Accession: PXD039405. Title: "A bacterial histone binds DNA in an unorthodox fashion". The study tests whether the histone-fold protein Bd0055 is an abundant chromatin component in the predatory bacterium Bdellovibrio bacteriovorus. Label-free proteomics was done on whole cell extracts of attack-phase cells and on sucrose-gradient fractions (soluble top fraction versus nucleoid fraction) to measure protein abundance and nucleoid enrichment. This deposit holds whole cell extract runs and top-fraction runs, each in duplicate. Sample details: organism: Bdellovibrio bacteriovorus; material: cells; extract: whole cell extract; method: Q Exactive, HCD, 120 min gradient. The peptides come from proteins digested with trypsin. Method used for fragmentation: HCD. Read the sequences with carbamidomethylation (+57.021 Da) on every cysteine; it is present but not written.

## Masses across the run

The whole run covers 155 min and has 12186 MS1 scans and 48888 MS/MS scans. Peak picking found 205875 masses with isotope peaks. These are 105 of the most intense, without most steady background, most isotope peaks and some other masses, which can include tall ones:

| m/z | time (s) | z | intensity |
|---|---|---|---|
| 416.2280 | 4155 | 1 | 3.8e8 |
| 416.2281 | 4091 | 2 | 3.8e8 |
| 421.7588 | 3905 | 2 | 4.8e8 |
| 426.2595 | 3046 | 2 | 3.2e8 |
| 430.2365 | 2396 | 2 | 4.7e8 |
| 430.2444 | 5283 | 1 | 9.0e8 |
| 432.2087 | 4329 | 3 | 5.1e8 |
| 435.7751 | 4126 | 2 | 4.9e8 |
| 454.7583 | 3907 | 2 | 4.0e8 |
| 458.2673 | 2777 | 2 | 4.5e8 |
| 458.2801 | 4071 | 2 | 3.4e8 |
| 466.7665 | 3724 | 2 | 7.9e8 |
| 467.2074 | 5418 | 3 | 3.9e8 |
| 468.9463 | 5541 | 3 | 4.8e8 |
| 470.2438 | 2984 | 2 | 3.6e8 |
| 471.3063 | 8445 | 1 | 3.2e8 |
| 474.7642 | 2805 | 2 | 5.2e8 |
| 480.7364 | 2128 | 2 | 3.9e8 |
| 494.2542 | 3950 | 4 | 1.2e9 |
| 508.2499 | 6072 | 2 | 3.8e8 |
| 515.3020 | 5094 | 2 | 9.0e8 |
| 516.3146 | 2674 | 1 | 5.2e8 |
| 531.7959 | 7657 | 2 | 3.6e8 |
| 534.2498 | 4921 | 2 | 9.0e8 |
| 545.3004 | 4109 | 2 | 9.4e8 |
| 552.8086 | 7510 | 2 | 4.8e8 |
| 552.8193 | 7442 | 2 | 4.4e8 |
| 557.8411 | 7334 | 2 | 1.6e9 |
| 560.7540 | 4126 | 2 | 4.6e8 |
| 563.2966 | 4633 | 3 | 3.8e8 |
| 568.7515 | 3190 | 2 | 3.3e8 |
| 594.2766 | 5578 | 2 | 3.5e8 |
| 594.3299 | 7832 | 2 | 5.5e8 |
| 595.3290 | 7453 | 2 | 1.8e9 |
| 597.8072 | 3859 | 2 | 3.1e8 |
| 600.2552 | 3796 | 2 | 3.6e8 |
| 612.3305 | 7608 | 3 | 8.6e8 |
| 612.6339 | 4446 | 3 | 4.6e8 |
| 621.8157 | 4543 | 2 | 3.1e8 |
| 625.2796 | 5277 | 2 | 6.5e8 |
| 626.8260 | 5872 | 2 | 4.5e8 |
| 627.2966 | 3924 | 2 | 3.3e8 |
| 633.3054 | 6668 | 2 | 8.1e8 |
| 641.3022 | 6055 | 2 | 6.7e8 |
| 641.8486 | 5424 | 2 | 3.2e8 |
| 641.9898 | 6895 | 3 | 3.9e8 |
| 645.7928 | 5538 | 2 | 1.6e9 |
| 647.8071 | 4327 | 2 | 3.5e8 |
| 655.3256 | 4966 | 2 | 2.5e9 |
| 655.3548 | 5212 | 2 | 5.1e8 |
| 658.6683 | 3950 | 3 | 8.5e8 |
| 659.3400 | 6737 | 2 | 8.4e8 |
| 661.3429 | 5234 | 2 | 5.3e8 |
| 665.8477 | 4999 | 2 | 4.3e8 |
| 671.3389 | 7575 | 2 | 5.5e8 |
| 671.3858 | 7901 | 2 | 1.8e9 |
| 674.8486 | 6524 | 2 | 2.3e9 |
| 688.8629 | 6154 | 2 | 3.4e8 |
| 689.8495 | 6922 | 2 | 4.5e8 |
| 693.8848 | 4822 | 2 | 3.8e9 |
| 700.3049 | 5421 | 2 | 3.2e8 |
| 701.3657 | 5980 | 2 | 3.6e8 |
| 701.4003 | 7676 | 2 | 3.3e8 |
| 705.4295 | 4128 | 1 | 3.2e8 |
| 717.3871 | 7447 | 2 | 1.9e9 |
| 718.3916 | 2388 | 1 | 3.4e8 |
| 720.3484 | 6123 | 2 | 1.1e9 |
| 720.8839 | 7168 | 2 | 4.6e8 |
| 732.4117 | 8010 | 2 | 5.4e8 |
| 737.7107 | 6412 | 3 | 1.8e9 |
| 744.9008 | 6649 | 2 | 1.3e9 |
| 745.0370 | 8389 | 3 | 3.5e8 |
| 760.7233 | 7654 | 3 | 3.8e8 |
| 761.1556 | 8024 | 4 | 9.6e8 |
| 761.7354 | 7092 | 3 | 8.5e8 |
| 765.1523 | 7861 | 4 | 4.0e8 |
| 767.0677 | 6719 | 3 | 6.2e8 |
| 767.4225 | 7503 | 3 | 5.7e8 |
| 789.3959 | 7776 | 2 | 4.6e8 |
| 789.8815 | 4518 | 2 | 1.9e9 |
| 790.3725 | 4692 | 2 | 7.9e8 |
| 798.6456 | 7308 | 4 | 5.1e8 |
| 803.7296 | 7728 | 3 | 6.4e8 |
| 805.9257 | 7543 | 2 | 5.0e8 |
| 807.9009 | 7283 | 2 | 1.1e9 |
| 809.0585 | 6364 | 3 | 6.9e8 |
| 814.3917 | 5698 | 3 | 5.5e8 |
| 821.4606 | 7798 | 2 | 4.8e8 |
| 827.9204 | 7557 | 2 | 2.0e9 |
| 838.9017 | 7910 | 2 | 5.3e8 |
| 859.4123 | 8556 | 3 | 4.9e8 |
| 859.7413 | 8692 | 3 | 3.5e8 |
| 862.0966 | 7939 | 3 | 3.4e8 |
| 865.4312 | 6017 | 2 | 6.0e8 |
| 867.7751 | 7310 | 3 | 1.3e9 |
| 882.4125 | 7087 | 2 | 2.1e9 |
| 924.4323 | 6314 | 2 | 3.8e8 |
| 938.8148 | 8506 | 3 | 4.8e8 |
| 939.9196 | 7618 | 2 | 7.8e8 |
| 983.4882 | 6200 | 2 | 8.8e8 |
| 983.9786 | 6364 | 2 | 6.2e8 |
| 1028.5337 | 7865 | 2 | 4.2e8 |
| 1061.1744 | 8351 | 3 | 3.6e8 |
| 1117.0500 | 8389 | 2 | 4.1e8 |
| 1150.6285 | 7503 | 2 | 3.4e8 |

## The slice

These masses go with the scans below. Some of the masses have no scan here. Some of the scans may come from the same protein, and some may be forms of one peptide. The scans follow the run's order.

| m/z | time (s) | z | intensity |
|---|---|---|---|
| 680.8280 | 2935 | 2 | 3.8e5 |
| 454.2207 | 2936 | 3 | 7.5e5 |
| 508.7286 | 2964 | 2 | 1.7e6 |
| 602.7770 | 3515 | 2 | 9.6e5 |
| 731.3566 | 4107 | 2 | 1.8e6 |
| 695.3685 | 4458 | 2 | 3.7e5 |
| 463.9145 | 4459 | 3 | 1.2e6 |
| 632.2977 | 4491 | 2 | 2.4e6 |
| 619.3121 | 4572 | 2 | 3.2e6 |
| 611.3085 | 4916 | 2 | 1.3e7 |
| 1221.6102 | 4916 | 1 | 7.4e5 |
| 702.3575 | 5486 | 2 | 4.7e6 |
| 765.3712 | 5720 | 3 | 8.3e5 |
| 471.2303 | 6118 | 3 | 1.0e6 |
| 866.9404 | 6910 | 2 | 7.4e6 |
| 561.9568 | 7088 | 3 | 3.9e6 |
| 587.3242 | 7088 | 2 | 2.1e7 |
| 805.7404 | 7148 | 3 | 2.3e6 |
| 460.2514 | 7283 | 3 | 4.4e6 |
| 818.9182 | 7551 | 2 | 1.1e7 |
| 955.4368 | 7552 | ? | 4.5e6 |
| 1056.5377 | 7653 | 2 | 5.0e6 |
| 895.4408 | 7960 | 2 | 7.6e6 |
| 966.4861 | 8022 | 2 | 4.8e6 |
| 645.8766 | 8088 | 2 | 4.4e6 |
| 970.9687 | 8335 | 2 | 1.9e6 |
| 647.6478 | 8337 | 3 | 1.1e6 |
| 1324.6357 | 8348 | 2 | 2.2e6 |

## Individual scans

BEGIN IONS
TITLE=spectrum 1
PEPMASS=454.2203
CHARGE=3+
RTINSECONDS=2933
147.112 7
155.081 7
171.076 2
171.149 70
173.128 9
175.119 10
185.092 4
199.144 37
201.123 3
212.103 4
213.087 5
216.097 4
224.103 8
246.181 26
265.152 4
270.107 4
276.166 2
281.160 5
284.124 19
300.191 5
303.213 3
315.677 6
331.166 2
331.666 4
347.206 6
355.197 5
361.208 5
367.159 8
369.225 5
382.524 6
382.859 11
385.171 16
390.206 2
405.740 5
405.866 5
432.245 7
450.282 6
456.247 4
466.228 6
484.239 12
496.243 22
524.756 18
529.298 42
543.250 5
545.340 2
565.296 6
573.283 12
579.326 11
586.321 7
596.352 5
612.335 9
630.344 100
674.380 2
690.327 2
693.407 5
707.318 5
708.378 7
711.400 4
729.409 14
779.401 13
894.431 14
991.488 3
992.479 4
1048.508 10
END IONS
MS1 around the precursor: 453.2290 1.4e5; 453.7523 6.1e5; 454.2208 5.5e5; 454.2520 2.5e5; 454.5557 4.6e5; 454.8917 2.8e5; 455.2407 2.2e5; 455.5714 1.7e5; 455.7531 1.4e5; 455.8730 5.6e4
Peptide call: AGSPGPDAEEFKR (secure, 99%)
Protein: Cis/trans isomerase (cti, Q6MMH8)
Matched peaks: 175.12: y1 | 216.10: b3 | 270.11: GPD internal | 281.16: y4-H2O++ | 284.12: PDA internal | 303.21: y2 | 367.16: PGPD internal | 382.52: y10+++ | 390.21: y6++ | 450.28: y3 | 496.24: y8++ | 524.76: y9++ | 573.28: y10++ | 579.33: y4 | 708.38: y5 | 779.40: y6 | 894.43: y7 | 991.49: y8 | 1048.51: y9

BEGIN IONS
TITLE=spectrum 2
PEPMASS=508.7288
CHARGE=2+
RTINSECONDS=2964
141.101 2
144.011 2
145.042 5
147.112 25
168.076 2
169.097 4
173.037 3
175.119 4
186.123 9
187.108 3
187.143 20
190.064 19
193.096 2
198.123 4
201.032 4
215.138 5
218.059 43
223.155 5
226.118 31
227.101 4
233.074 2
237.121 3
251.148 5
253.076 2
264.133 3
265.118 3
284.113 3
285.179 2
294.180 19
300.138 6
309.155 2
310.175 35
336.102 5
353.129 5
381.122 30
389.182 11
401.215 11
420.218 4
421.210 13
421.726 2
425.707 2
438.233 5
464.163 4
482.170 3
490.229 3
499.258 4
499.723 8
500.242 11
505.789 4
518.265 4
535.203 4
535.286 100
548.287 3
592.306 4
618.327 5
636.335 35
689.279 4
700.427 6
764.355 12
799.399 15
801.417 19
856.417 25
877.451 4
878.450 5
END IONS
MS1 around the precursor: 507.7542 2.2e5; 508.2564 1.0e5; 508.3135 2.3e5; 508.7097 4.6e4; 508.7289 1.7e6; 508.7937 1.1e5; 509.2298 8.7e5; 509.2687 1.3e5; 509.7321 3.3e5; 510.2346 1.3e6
Peptide call: CGYTPQYK (secure, 99%)
Protein: Glutathione peroxidase (bsaA, Q6MQE8)
Matched peaks: 147.11: y1 | 190.06: a2 | 198.12: PQ-CO internal | 218.06: b2 | 226.12: PQ internal | 237.12: YT-CO internal | 265.12: YT internal | 310.18: y2 | 353.13: a3 | 381.12: b3 | 389.18: PQY internal | 421.21: y3-NH3 | 438.23: y3 | 464.16: b4-H2O | 482.17: b4 | 490.23: YTPQ internal | 499.72: prec-H2O++ | 518.27: y4-NH3 | 535.29: y4 | 618.33: y5-H2O | 636.34: y5 | 799.40: y6 | 856.42: y7

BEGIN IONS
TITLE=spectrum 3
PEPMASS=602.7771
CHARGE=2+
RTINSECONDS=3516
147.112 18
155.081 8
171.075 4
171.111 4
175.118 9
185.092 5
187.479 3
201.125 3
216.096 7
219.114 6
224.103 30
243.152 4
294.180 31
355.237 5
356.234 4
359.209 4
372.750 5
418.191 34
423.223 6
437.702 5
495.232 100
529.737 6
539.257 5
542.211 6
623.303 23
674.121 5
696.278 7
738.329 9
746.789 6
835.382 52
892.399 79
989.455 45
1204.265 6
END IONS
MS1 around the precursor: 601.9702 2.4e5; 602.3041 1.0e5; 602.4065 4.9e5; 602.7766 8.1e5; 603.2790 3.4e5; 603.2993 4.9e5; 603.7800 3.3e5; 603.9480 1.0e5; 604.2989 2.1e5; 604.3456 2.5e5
Compared with scan 1, the neutral mass is about 156.10 Da lighter. Shared peaks include that scan's b3. Shifted by that mass: that scan's y2 to 147.11 (y1 here), y3 to 294.18 (y2 here), y4 to 423.22 (y3 here), y6 to 623.30 (y5 here), y7 to 738.33 (y6 here).
Peptide call: AGSPGPDAEEFK (secure, 99%)
Protein: Cis/trans isomerase (cti, Q6MMH8)
Matched peaks: 147.11: y1 | 155.08: PG internal | 185.09: SP internal | 216.10: b3 | 294.18: y2 | 418.19: y7++ | 423.22: y3 | 437.70: y8-H2O++ | 495.23: y9++ | 529.74: y10-H2O++ | 542.21: PDAEE internal | 623.30: y5 | 738.33: y6 | 835.38: y7 | 892.40: y8 | 989.46: y9

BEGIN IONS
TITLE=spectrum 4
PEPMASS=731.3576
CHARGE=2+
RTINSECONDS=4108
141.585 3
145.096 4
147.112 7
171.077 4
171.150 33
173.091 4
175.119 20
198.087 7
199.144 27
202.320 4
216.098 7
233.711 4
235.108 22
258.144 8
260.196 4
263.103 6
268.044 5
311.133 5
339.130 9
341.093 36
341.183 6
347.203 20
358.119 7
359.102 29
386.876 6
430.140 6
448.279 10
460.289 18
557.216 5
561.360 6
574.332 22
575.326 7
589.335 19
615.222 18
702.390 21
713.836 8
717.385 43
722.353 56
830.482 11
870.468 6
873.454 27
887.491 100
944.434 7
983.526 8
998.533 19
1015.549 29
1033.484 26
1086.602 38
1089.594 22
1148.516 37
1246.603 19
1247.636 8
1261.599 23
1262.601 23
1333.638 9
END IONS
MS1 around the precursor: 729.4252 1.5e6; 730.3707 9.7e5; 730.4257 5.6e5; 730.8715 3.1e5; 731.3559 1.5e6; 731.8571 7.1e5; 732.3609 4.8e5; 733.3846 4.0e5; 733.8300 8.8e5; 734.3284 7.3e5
Peptide call: QSCAQGIQEIATR (secure, 99%)
Protein: Cis/trans isomerase (cti, Q6MMH8)
Matched peaks: 145.10: AT-CO internal | 173.09: AT internal | 175.12: y1 | 198.09: b2-H2O | 216.10: b2 | 347.20: y3 | 358.12: b3-H2O | 359.10: b3-NH3 | 430.14: b4-NH3 | 460.29: y4 | 557.22: b5-H2O | 589.34: y5 | 615.22: b6-NH3 | 717.39: y6 | 722.35: prec-H2O++ | 830.48: y7 | 870.47: y8-NH3 | 887.49: y8 | 998.53: y9-NH3 | 1015.55: y9 | 1086.60: y10 | 1246.60: y11 | 1333.64: y12
Likely co-fragmented peptide: VVLDCGNGAGGSVVR, 2+, precursor 730.37. Ions: 199.14: b2 | 574.33: y6 | 702.39: y8 | 873.45: y10 | 1033.48: y11 | 1148.52: y12 | 1261.60: y13

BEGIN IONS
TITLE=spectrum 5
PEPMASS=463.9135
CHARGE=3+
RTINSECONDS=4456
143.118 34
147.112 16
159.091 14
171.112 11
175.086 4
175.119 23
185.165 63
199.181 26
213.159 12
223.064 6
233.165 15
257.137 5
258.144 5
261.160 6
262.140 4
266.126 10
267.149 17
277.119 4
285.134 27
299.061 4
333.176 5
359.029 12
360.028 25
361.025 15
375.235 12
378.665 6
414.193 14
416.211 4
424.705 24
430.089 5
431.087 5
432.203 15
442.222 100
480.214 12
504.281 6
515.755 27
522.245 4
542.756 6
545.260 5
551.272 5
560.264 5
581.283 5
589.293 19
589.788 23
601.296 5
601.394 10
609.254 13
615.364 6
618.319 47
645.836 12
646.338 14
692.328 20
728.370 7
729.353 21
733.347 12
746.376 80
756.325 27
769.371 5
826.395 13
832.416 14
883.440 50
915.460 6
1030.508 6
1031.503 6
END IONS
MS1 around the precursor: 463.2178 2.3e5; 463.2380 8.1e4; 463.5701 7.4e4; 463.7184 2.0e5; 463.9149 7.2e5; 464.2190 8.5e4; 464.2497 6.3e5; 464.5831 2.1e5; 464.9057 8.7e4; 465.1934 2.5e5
Peptide call: VLFFHQNETVR (secure, 99%)
Protein: Cis/trans isomerase (cti, Q6MMH8)
Matched peaks: 175.12: y1 | 185.17: a2 | 213.16: b2 | 233.17: LF-CO internal | 261.16: LF internal | 266.13: HQ internal | 285.13: FH internal | 375.24: y3 | 432.20: FFH internal | 442.22: y7++ | 504.28: y4 | 515.76: y8++ | 560.26: FFHQ internal | 589.29: y9++ | 601.30: y5-NH3 | 618.32: y5 | 645.84: y10++ | 646.34: y10++ iso1 | 728.37: y6-H2O | 729.35: y6-NH3 | 746.38: y6 | 883.44: y7 | 1030.51: y8 | 1031.50: y8 iso1

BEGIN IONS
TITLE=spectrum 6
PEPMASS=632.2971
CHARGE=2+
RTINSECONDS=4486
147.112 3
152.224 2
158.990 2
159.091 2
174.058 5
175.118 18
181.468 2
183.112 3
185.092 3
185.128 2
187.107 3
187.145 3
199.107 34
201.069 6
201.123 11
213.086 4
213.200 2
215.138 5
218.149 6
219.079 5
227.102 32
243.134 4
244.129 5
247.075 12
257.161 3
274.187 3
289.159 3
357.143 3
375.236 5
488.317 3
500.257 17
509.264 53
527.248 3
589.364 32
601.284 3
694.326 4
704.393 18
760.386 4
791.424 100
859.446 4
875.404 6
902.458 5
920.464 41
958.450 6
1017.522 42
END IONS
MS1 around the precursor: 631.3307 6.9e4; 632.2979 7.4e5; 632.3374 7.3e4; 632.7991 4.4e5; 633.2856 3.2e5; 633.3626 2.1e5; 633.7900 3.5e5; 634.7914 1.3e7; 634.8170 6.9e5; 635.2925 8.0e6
Peptide call: MDPESDTLTVR (secure, 99%)
Protein: Cis/trans isomerase (cti, Q6MMH8)
Matched peaks: 175.12: y1 | 183.11: TV-H2O internal | 185.09: DP-CO internal | 187.15: TL-CO internal | 199.11: PE-CO internal | 201.12: TV internal | 213.09: DP internal | 215.14: TL internal | 219.08: a2 | 227.10: PE internal | 247.08: b2 | 257.16: y2-NH3 | 274.19: y2 | 375.24: y3 | 488.32: y4 | 500.26: y9-H2O++ | 509.26: y9++ | 589.36: y5 | 704.39: y6 | 791.42: y7 | 902.46: y8-H2O | 920.46: y8 | 1017.52: y9

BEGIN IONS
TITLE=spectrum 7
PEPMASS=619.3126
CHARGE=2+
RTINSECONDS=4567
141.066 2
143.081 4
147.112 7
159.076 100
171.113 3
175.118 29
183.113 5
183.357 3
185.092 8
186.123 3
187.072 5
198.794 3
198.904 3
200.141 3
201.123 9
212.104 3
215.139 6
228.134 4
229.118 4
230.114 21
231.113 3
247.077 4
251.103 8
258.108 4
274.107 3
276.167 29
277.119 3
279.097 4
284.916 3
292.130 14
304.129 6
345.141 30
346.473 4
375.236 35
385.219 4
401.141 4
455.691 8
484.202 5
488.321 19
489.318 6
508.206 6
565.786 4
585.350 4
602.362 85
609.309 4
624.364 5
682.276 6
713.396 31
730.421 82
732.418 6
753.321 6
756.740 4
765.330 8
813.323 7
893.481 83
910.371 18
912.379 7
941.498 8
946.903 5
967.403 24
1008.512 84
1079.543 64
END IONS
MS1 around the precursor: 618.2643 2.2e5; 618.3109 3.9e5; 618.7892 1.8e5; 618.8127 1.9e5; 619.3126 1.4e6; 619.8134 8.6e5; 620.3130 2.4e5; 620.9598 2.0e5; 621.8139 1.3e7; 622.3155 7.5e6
Peptide call: SAADYQNLVTR (secure, 99%)
Protein: Cis/trans isomerase (cti, Q6MMH8)
Matched peaks: 141.07: b2-H2O | 143.08: AA internal | 159.08: b2 | 175.12: y1 | 183.11: VT-H2O internal | 187.07: AD internal | 200.14: NL-CO internal | 201.12: VT internal | 212.10: b3-H2O | 228.13: NL internal | 230.11: b3 | 251.10: DY-CO internal | 258.11: AAD internal | 276.17: y2 | 279.10: DY internal | 292.13: YQ internal | 345.14: b4 | 375.24: y3 | 488.32: y4 | 508.21: b5 | 602.36: y5 | 713.40: y6-NH3 | 730.42: y6 | 893.48: y7 | 1008.51: y8 | 1079.54: y9

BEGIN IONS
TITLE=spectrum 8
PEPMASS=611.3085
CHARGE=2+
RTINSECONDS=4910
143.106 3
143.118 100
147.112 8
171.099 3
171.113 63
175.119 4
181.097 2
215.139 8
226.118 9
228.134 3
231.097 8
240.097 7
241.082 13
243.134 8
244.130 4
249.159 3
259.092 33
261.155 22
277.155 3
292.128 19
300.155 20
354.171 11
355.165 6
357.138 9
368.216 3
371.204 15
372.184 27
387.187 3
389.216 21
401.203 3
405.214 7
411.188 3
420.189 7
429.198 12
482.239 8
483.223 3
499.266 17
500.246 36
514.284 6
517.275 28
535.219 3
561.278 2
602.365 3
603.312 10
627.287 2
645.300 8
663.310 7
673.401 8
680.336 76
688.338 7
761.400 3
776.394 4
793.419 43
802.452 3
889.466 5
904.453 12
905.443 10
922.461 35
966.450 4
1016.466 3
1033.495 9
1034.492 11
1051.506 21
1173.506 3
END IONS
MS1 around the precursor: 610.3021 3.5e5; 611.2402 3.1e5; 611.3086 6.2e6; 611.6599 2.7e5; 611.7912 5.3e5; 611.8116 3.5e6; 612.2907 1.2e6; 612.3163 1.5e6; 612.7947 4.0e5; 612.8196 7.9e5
Peptide call: GLEELYQQNK (secure, 99%)
Protein: Glutathione peroxidase (bsaA, Q6MQE8)
Matched peaks: 143.12: a2 | 147.11: y1 | 171.11: b2 | 215.14: LE-CO internal | 231.10: EE-CO internal | 241.08: EE-H2O internal | 243.13: LE internal | 244.13: y2-NH3 | 249.16: LY-CO internal | 259.09: EE internal | 261.16: y2 | 277.16: LY internal | 292.13: YQ internal | 300.16: b3 | 371.20: y3-H2O | 372.18: y3-NH3 | 389.22: y3 | 401.20: a4 | 405.21: LYQ internal | 411.19: b4-H2O | 420.19: YQQ internal | 429.20: b4 | 500.25: y4-NH3 | 517.28: y4 | 663.31: y5-NH3 | 680.34: y5 | 776.39: y6-NH3 | 793.42: y6 | 904.45: y7-H2O | 905.44: y7-NH3 | 922.46: y7 | 1033.50: y8-H2O | 1034.49: y8-H2O iso1 | 1051.51: y8

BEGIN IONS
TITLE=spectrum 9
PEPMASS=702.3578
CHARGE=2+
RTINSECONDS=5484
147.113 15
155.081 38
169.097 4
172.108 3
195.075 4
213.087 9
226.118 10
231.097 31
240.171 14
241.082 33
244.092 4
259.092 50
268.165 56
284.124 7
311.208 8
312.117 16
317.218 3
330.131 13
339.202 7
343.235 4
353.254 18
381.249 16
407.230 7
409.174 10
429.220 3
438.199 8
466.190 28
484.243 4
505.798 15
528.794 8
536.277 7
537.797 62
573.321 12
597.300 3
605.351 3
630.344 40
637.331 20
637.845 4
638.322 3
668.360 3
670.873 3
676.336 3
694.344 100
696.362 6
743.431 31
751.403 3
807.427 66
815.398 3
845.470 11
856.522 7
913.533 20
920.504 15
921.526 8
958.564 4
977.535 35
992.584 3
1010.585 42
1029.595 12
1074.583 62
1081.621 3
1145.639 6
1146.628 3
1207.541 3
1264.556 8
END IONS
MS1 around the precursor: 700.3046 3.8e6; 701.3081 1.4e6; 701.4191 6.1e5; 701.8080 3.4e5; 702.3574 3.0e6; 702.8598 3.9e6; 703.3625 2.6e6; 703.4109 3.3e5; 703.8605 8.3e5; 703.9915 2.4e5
Peptide call: EEAPGLLGTEM(+15.99)IK (secure, 99%)
Protein: Glutathione peroxidase (bsaA, Q6MQE8)
Matched peaks: 147.11: y1 | 155.08: PG internal | 169.10: AP internal | 226.12: APG internal | 231.10: a2 | 241.08: b2-H2O | 259.09: b2 | 268.17: PGL internal | 312.12: b3-H2O | 330.13: b3 | 339.20: APGL internal | 343.24: y3-CH4SO | 381.25: PGLL internal | 407.23: y3 | 409.17: b4-H2O | 466.19: b5-H2O | 505.80: y10-CH4SO++ | 528.79: y10-H2O++ | 536.28: y4 | 537.80: y10++ | 573.32: y11++ | 597.30: b6 | 630.34: y6-CH4SO | 637.33: y5 | 637.85: y12++ | 676.34: y6-H2O | 694.34: y6 | 743.43: y7-CH4SO | 807.43: y7 | 913.53: y9-CH4SO | 920.50: y8 | 977.54: y9 | 1010.59: y10-CH4SO | 1074.58: y10 | 1081.62: y11-CH4SO | 1145.64: y11
Likely co-fragmented peptide: MPM(+15.99)AITAENLAVK, 2+, precursor 702.86. Ions: 317.22: y3 | 845.47: y8 | 958.56: y9 | 1029.60: y10

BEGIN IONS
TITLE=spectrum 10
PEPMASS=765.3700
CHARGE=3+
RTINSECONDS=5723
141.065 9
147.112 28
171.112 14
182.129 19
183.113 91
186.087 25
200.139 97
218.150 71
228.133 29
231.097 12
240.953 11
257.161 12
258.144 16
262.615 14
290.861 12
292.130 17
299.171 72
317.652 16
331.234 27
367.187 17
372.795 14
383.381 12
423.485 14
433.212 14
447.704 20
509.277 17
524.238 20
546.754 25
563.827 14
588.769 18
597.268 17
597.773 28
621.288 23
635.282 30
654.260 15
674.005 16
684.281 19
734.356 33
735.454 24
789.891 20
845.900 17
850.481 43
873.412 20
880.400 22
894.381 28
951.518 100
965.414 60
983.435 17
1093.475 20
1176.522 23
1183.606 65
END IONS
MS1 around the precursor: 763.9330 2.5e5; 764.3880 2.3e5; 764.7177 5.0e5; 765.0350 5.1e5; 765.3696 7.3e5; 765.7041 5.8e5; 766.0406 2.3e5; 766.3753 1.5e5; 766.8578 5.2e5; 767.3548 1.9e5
Peptide call: QVADTHVCAQTMTDYQLLAK selected as M+1 (probable, 90%)
Protein: Cis/trans isomerase (cti, Q6MMH8)
Matched peaks: 147.11: y1 | 171.11: VA internal | 200.14: a2 | 218.15: y2 | 228.13: b2 | 292.13: YQ internal | 299.17: b3 | 317.65: b6-H2O++ | 331.23: y3 | 367.19: b7-H2O++ | 546.75: b10-H2O++ | 597.27: b11-H2O++ | 597.77: b11-NH3++ | 635.28: b6-NH3 | 734.36: b7-NH3 | 894.38: b8-NH3 | 951.52: y8 | 965.41: b9-NH3 | 1093.48: b10-NH3 | 1183.61: y10

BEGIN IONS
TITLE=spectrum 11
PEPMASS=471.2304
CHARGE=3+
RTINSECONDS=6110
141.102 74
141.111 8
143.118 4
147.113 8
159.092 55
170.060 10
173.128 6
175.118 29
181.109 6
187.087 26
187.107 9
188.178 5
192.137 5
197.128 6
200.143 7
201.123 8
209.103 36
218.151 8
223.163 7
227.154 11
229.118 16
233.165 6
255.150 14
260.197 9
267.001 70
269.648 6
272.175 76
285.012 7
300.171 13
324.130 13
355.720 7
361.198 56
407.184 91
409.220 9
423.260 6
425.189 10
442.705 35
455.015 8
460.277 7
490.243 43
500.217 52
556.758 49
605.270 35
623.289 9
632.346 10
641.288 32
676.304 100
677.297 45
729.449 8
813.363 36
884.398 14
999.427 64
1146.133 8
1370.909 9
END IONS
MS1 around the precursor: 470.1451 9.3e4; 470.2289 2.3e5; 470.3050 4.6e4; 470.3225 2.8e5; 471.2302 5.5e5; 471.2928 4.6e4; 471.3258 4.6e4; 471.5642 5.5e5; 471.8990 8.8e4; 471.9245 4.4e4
Peptide call: LWIDAHADEWR (secure, 99%)
Protein: Cis/trans isomerase (cti, Q6MMH8)
Matched peaks: 159.09: imm W | 175.12: y1 | 181.11: AH-CO internal | 201.12: ID-CO internal | 209.10: AH internal | 229.12: ID internal | 272.18: a2 | 300.17: b2 | 324.13: DAH internal | 361.20: y2 | 407.18: y6++ | 442.71: y7++ | 490.24: y3 | 500.22: y8++ | 556.76: y9++ | 605.27: y4 | 641.29: y10-NH3++ | 676.30: y5 | 813.36: y6 | 884.40: y7 | 999.43: y8

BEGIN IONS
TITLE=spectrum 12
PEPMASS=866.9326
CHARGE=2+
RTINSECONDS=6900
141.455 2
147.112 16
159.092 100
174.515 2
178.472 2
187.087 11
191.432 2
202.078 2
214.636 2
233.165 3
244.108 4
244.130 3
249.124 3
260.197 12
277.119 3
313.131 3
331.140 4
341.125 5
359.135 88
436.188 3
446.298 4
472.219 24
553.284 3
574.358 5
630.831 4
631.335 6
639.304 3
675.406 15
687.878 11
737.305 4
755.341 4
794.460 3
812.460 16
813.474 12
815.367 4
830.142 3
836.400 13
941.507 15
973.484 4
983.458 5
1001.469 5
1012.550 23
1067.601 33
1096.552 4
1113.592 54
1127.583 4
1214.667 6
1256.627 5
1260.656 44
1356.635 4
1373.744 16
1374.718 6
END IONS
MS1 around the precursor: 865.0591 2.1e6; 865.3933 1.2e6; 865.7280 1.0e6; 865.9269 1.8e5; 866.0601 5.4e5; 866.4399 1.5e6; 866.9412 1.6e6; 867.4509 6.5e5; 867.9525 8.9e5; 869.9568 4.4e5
Peptide call: none found

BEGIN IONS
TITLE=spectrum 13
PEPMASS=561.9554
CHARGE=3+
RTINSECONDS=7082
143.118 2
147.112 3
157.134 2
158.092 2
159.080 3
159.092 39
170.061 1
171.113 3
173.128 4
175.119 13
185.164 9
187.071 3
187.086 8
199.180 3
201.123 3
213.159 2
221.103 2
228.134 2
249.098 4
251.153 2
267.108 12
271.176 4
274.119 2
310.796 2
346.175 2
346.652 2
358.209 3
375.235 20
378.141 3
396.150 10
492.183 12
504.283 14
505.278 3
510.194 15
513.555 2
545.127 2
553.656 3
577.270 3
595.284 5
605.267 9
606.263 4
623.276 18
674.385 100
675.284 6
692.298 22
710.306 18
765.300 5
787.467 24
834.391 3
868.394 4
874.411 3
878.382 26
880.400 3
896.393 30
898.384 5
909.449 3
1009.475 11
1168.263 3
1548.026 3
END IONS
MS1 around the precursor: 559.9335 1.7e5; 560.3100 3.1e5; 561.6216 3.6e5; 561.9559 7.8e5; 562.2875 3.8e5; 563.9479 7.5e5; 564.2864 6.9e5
Peptide call: EHENISWILGESLR selected as M+1 (secure, 99%)
Protein: Cis/trans isomerase (cti, Q6MMH8)
Matched peaks: 143.12: LG-CO internal | 158.09: y1-NH3 | 159.09: imm W | 171.11: LG internal | 173.13: IS-CO internal | 175.12: y1 | 187.07: GE internal | 201.12: IS internal | 228.13: NI internal | 249.10: b2-H2O | 267.11: b2 | 271.18: y2-NH3 | 274.12: SW internal | 346.65: b6-H2O++ | 358.21: y3-NH3 | 375.24: y3 | 378.14: b3-H2O | 396.15: b3 | 492.18: b4-H2O | 504.28: y4 | 510.19: b4 | 595.28: a5 | 605.27: b5-H2O | 623.28: b5 | 674.39: y6 | 692.30: b6-H2O | 710.31: b6 | 787.47: y7 | 868.39: a7 | 878.38: b7-H2O | 896.39: b7 | 1009.48: b8

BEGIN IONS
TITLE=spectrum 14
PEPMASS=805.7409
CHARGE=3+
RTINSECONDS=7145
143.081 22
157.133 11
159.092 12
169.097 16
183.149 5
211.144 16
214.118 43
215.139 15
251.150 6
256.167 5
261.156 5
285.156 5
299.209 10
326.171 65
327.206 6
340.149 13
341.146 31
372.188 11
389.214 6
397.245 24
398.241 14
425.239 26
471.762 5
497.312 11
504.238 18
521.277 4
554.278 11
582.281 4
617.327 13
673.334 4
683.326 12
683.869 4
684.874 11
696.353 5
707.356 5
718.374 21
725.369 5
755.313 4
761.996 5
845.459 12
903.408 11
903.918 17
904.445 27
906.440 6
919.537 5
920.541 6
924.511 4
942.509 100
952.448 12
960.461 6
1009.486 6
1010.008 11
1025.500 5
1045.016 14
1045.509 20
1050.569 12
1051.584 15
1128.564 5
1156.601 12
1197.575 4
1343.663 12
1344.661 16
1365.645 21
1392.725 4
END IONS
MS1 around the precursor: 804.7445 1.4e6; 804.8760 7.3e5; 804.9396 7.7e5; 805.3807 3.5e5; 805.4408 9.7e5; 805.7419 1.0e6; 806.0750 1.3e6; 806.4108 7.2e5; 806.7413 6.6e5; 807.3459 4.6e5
Peptide call: not identified

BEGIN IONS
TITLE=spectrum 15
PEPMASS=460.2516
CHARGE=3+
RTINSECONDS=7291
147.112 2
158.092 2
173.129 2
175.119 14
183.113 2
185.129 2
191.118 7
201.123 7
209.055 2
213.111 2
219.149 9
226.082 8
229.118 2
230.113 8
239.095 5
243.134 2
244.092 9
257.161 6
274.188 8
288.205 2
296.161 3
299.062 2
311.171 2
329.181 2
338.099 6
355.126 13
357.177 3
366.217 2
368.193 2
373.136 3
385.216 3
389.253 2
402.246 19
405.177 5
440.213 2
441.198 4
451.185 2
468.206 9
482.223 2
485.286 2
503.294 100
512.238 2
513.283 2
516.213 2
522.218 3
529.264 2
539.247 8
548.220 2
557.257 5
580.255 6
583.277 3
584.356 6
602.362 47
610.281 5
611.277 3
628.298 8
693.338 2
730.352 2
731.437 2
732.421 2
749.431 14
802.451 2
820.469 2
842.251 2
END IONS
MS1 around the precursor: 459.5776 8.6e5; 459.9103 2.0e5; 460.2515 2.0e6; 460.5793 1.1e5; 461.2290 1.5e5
Peptide call: ENELAAFVTQVR selected as M+2 (probable, 90%)
Protein: Cis/trans isomerase (cti, Q6MMH8)
Matched peaks: 158.09: y1-NH3 | 173.13: VT-CO internal | 175.12: y1 | 183.11: VT-H2O internal | 185.13: LA internal | 201.12: VT internal | 226.08: b2-H2O | 230.11: TQ internal | 243.13: EL internal | 244.09: b2 | 257.16: y2-NH3 | 274.19: y2 | 311.17: VTQ-H2O internal | 329.18: VTQ internal | 355.13: b3-H2O | 357.18: NEL internal | 366.22: y6-H2O++ | 373.14: b3 | 385.22: y3-NH3 | 402.25: y3 | 468.21: b4-H2O | 485.29: y4-H2O | 503.29: y4 | 529.26: a5 | 539.25: b5-H2O | 557.26: b5 | 584.36: y5-H2O | 602.36: y5 | 610.28: b6-H2O | 628.30: b6 | 749.43: y6 | 802.45: y7-H2O | 820.47: y7

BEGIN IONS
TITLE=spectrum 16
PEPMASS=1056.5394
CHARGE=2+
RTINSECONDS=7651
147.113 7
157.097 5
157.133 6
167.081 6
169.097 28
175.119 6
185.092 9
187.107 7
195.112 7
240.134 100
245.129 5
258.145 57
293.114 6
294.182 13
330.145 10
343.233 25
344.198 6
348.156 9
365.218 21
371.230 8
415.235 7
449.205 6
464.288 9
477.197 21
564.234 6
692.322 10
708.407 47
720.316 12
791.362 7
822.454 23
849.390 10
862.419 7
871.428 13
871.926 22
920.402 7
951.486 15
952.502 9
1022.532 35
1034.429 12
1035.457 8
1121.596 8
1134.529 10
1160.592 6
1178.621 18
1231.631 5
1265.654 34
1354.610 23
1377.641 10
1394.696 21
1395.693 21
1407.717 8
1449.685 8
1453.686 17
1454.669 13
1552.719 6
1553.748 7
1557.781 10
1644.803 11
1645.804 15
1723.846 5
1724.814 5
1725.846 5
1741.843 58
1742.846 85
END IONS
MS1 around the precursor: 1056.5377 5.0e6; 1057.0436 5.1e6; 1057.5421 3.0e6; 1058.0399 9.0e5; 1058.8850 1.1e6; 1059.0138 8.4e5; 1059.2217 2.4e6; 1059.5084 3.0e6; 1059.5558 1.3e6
Peptide call: VSALPSYESGVAENPFVAFK (secure, 99%)
Protein: Cis/trans isomerase (cti, Q6MMH8)
Matched peaks: 147.11: y1 | 157.10: GV internal | 167.08: PS-H2O internal | 169.10: b2-H2O | 185.09: PS internal | 187.11: b2 | 240.13: b3-H2O | 245.13: PF internal | 258.15: b3 | 293.11: YE internal | 294.18: y2 | 330.15: PSY-H2O internal | 343.23: a4 | 344.20: PFV internal | 348.16: PSY internal | 365.22: y3 | 371.23: b4 | 415.24: PFVA internal | 464.29: y4 | 477.20: PSYE internal | 564.23: PSYES internal | 708.41: y6 | 822.45: y7 | 862.42: y16-H2O++ | 871.43: y16++ | 871.93: y16++ iso1 | 951.49: y8 | 1022.53: y9 | 1121.60: y10 | 1178.62: y11 | 1265.65: y12 | 1394.70: y13 | 1395.69: y13 iso1 | 1644.80: y15 | 1645.80: y15 iso1 | 1723.85: y16-H2O | 1724.81: y16-NH3 | 1741.84: y16 | 1742.85: y16 iso1

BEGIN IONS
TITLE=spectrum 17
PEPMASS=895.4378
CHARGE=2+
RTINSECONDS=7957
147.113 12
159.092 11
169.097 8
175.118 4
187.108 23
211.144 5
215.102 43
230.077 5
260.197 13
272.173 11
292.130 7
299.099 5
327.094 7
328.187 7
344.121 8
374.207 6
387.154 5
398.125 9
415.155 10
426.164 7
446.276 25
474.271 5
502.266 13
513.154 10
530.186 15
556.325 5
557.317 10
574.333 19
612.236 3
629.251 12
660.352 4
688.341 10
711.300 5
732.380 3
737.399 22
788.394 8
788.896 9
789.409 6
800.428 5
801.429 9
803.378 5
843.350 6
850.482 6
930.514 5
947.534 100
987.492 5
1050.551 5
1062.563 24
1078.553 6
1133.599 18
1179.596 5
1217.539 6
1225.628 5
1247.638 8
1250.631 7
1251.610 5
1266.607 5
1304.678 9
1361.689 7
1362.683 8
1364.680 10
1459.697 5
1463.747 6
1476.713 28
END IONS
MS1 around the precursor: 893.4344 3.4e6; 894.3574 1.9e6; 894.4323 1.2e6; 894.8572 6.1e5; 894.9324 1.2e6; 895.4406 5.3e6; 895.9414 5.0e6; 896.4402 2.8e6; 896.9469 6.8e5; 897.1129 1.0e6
Peptide call: VDVN(+0.98)GGNADPLYQWLK (secure, 98%)
Protein: Glutathione peroxidase (bsaA, Q6MQE8)
Matched peaks: 147.11: y1 | 159.09: imm W | 187.11: a2 | 211.14: PL internal | 215.10: b2 | 230.08: N(+0.98)GG internal | 260.20: y2 | 292.13: YQ internal | 344.12: N(+0.98)GGN internal | 374.21: PLY internal | 387.15: DVN(+0.98)G internal | 446.28: y3 | 502.27: PLYQ internal | 556.33: y4-H2O | 574.33: y4 | 688.34: PLYQW internal | 711.30: b8-NH3 | 737.40: y5 | 788.39: y14++ | 788.90: y14++ iso1 | 801.43: PLYQWL internal | 843.35: b9 | 850.48: y6 | 930.51: y7-NH3 | 947.53: y7 | 1062.56: y8 | 1133.60: y9 | 1247.64: y10 | 1361.69: y12 | 1362.68: y12 iso1 | 1459.70: y13-NH3 | 1476.71: y13

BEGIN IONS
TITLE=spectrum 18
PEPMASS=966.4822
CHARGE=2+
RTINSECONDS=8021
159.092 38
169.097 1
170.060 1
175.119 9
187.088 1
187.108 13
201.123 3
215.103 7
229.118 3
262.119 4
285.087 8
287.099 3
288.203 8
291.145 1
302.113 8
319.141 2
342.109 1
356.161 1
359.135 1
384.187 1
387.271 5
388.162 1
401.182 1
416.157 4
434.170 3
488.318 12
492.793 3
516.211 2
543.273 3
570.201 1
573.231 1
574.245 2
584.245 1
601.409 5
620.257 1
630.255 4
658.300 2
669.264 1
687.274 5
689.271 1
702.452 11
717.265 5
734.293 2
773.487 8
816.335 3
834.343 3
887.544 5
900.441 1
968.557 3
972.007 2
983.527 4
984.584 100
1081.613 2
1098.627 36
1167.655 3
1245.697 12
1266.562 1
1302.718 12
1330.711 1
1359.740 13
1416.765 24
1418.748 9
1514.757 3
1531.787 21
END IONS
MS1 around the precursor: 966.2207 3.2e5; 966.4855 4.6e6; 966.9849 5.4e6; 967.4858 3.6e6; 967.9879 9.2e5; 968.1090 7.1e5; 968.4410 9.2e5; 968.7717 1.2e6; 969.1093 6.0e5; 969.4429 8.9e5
Peptide call: DVWDGGGFNPNATLTVLR (secure, 99%)
Protein: Cis/trans isomerase (cti, Q6MMH8)
Matched peaks: 159.09: imm W | 175.12: y1 | 187.11: a2 | 201.12: TV internal | 215.10: b2 | 262.12: FN internal | 287.10: DGGG internal | 288.20: y2 | 302.11: WD internal | 319.14: GFN internal | 359.14: WDG internal | 384.19: PNAT internal | 387.27: y3 | 401.18: b3 | 416.16: WDGG internal | 488.32: y4 | 492.79: y9++ | 516.21: b4 | 573.23: b5 | 601.41: y5 | 630.26: b6 | 669.26: b7-H2O | 687.27: b7 | 702.45: y6 | 773.49: y7 | 816.34: b8-H2O | 834.34: b8 | 984.58: y9 | 1098.63: y10 | 1245.70: y11 | 1302.72: y12 | 1359.74: y13 | 1416.77: y14 | 1514.76: y15-NH3 | 1531.79: y15

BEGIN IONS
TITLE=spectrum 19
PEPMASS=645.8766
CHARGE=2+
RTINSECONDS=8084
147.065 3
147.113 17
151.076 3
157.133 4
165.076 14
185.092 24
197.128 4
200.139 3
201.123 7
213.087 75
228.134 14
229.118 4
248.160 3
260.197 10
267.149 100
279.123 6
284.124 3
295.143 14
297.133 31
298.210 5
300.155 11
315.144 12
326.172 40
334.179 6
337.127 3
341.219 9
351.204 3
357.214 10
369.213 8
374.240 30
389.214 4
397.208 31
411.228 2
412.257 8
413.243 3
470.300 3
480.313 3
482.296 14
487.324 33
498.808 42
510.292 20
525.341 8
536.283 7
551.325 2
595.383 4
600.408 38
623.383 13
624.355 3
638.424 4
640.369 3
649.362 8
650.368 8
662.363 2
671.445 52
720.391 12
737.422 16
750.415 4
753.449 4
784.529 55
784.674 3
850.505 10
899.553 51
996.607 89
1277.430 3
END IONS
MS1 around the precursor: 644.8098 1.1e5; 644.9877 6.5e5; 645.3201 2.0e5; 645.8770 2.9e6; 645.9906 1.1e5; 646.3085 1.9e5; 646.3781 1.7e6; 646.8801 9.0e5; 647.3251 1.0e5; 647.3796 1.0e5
Peptide call: FFPDLALLNIK (secure, 99%)
Protein: Cis/trans isomerase (cti, Q6MMH8)
Matched peaks: 147.11: y1 | 185.09: PD-CO internal | 200.14: LN-CO internal | 201.12: DL-CO internal | 213.09: PD internal | 228.13: LN internal | 229.12: DL internal | 260.20: y2 | 267.15: a2 | 295.14: b2 | 298.21: LAL internal | 300.16: DLA internal | 326.17: PDL internal | 341.22: LLN internal | 357.21: y3-NH3 | 374.24: y3 | 397.21: PDLA internal | 412.26: ALLN internal | 413.24: DLAL internal | 470.30: y4-NH3 | 487.32: y4 | 498.81: y9++ | 510.29: PDLAL internal | 600.41: y5 | 671.45: y6 | 784.53: y7 | 899.55: y8 | 996.61: y9

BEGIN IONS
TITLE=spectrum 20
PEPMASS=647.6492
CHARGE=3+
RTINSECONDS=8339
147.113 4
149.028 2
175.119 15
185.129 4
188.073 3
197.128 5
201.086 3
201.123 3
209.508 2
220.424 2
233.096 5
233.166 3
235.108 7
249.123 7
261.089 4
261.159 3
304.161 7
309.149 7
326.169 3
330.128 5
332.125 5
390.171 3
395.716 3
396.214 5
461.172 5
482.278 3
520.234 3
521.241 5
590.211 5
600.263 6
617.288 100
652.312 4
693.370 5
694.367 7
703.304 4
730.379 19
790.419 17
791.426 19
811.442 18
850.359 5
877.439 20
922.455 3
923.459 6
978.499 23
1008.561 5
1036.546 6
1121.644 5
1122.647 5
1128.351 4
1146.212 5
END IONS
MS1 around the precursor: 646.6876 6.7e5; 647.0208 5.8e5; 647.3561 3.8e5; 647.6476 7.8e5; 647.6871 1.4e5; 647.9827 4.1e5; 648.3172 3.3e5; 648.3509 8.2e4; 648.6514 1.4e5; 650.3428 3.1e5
Peptide call: MEAEELFLTFLPSEER (secure, 99%)
Protein: Cis/trans isomerase (cti, Q6MMH8)
Matched peaks: 175.12: y1 | 201.09: EA internal | 233.10: a2 | 233.17: LF-CO internal | 249.12: TF internal | 261.09: b2 | 261.16: LF internal | 304.16: y2 | 309.15: y5++ | 330.13: EAE internal | 332.13: b3 | 461.17: b4 | 520.23: y4 | 590.21: b5 | 600.26: y5-NH3 | 617.29: y5 | 703.30: b6 | 730.38: y6 | 850.36: b7 | 877.44: y7 | 978.50: y8

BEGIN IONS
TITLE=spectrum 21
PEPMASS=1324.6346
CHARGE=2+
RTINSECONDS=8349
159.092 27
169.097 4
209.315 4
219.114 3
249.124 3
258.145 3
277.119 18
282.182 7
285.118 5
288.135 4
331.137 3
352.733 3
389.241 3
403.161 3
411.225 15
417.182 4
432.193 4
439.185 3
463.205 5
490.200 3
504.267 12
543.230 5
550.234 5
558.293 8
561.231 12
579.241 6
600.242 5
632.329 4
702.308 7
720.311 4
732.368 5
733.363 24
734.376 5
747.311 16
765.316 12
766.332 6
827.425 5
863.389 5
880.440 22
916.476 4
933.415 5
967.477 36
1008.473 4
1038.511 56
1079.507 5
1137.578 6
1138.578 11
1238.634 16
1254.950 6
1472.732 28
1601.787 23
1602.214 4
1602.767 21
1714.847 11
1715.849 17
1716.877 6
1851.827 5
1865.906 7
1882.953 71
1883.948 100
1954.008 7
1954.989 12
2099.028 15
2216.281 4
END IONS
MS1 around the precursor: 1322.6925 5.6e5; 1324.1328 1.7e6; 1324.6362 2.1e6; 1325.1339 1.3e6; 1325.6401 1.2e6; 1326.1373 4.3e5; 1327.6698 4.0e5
Peptide call: unassigned

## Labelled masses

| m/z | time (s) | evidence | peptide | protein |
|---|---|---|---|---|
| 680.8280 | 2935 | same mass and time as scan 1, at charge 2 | AGSPGPDAEEFKR | cti |
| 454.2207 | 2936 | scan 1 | AGSPGPDAEEFKR | cti |
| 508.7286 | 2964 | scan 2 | CGYTPQYK | bsaA |
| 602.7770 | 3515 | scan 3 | AGSPGPDAEEFK | cti |
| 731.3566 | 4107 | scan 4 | QSCAQGIQEIATR | cti |
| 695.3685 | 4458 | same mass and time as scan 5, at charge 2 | VLFFHQNETVR | cti |
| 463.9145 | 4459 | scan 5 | VLFFHQNETVR | cti |
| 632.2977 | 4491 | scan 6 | MDPESDTLTVR | cti |
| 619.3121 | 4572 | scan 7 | SAADYQNLVTR | cti |
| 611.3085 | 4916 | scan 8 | GLEELYQQNK | bsaA |
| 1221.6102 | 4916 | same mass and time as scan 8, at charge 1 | GLEELYQQNK | bsaA |
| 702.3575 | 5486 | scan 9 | EEAPGLLGTEM(+15.99)IK | bsaA |
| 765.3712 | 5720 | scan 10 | QVADTHVCAQTMTDYQLLAK selected as M+1 | cti |
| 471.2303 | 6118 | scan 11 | LWIDAHADEWR | cti |
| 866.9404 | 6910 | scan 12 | unassigned | - |
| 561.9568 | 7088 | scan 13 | EHENISWILGESLR selected as M+1 | cti |
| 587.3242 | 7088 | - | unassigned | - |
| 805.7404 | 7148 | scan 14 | unassigned | - |
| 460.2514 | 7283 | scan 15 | ENELAAFVTQVR selected as M+2 | cti |
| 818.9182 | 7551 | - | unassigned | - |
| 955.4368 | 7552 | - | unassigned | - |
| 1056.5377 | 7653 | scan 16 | VSALPSYESGVAENPFVAFK | cti |
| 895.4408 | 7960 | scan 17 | VDVN(+0.98)GGNADPLYQWLK | bsaA |
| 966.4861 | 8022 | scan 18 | DVWDGGGFNPNATLTVLR | cti |
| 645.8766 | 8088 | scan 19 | FFPDLALLNIK | cti |
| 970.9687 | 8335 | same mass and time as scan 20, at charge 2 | MEAEELFLTFLPSEER | cti |
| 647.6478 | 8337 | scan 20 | MEAEELFLTFLPSEER | cti |
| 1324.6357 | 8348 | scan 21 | unassigned | - |

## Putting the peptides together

- Scans 1, 3, 4, 5, 6, 7, 10, 11, 13, 15, 16, 18, 19 and 20: 14 peptides of Cis/trans isomerase (cti, Q6MMH8). These scans cover residues 111-121, 157-176, 204-216, 275-287, 338-357, 473-490, 549-564, 612-622, 669-679, 694-718, 734-745 and 749-759 of its 799 residues.
- Scans 2, 8, 9 and 17: 4 peptides of Glutathione peroxidase (bsaA, Q6MQE8). These scans cover residues 62-79 and 122-150 of its 186 residues.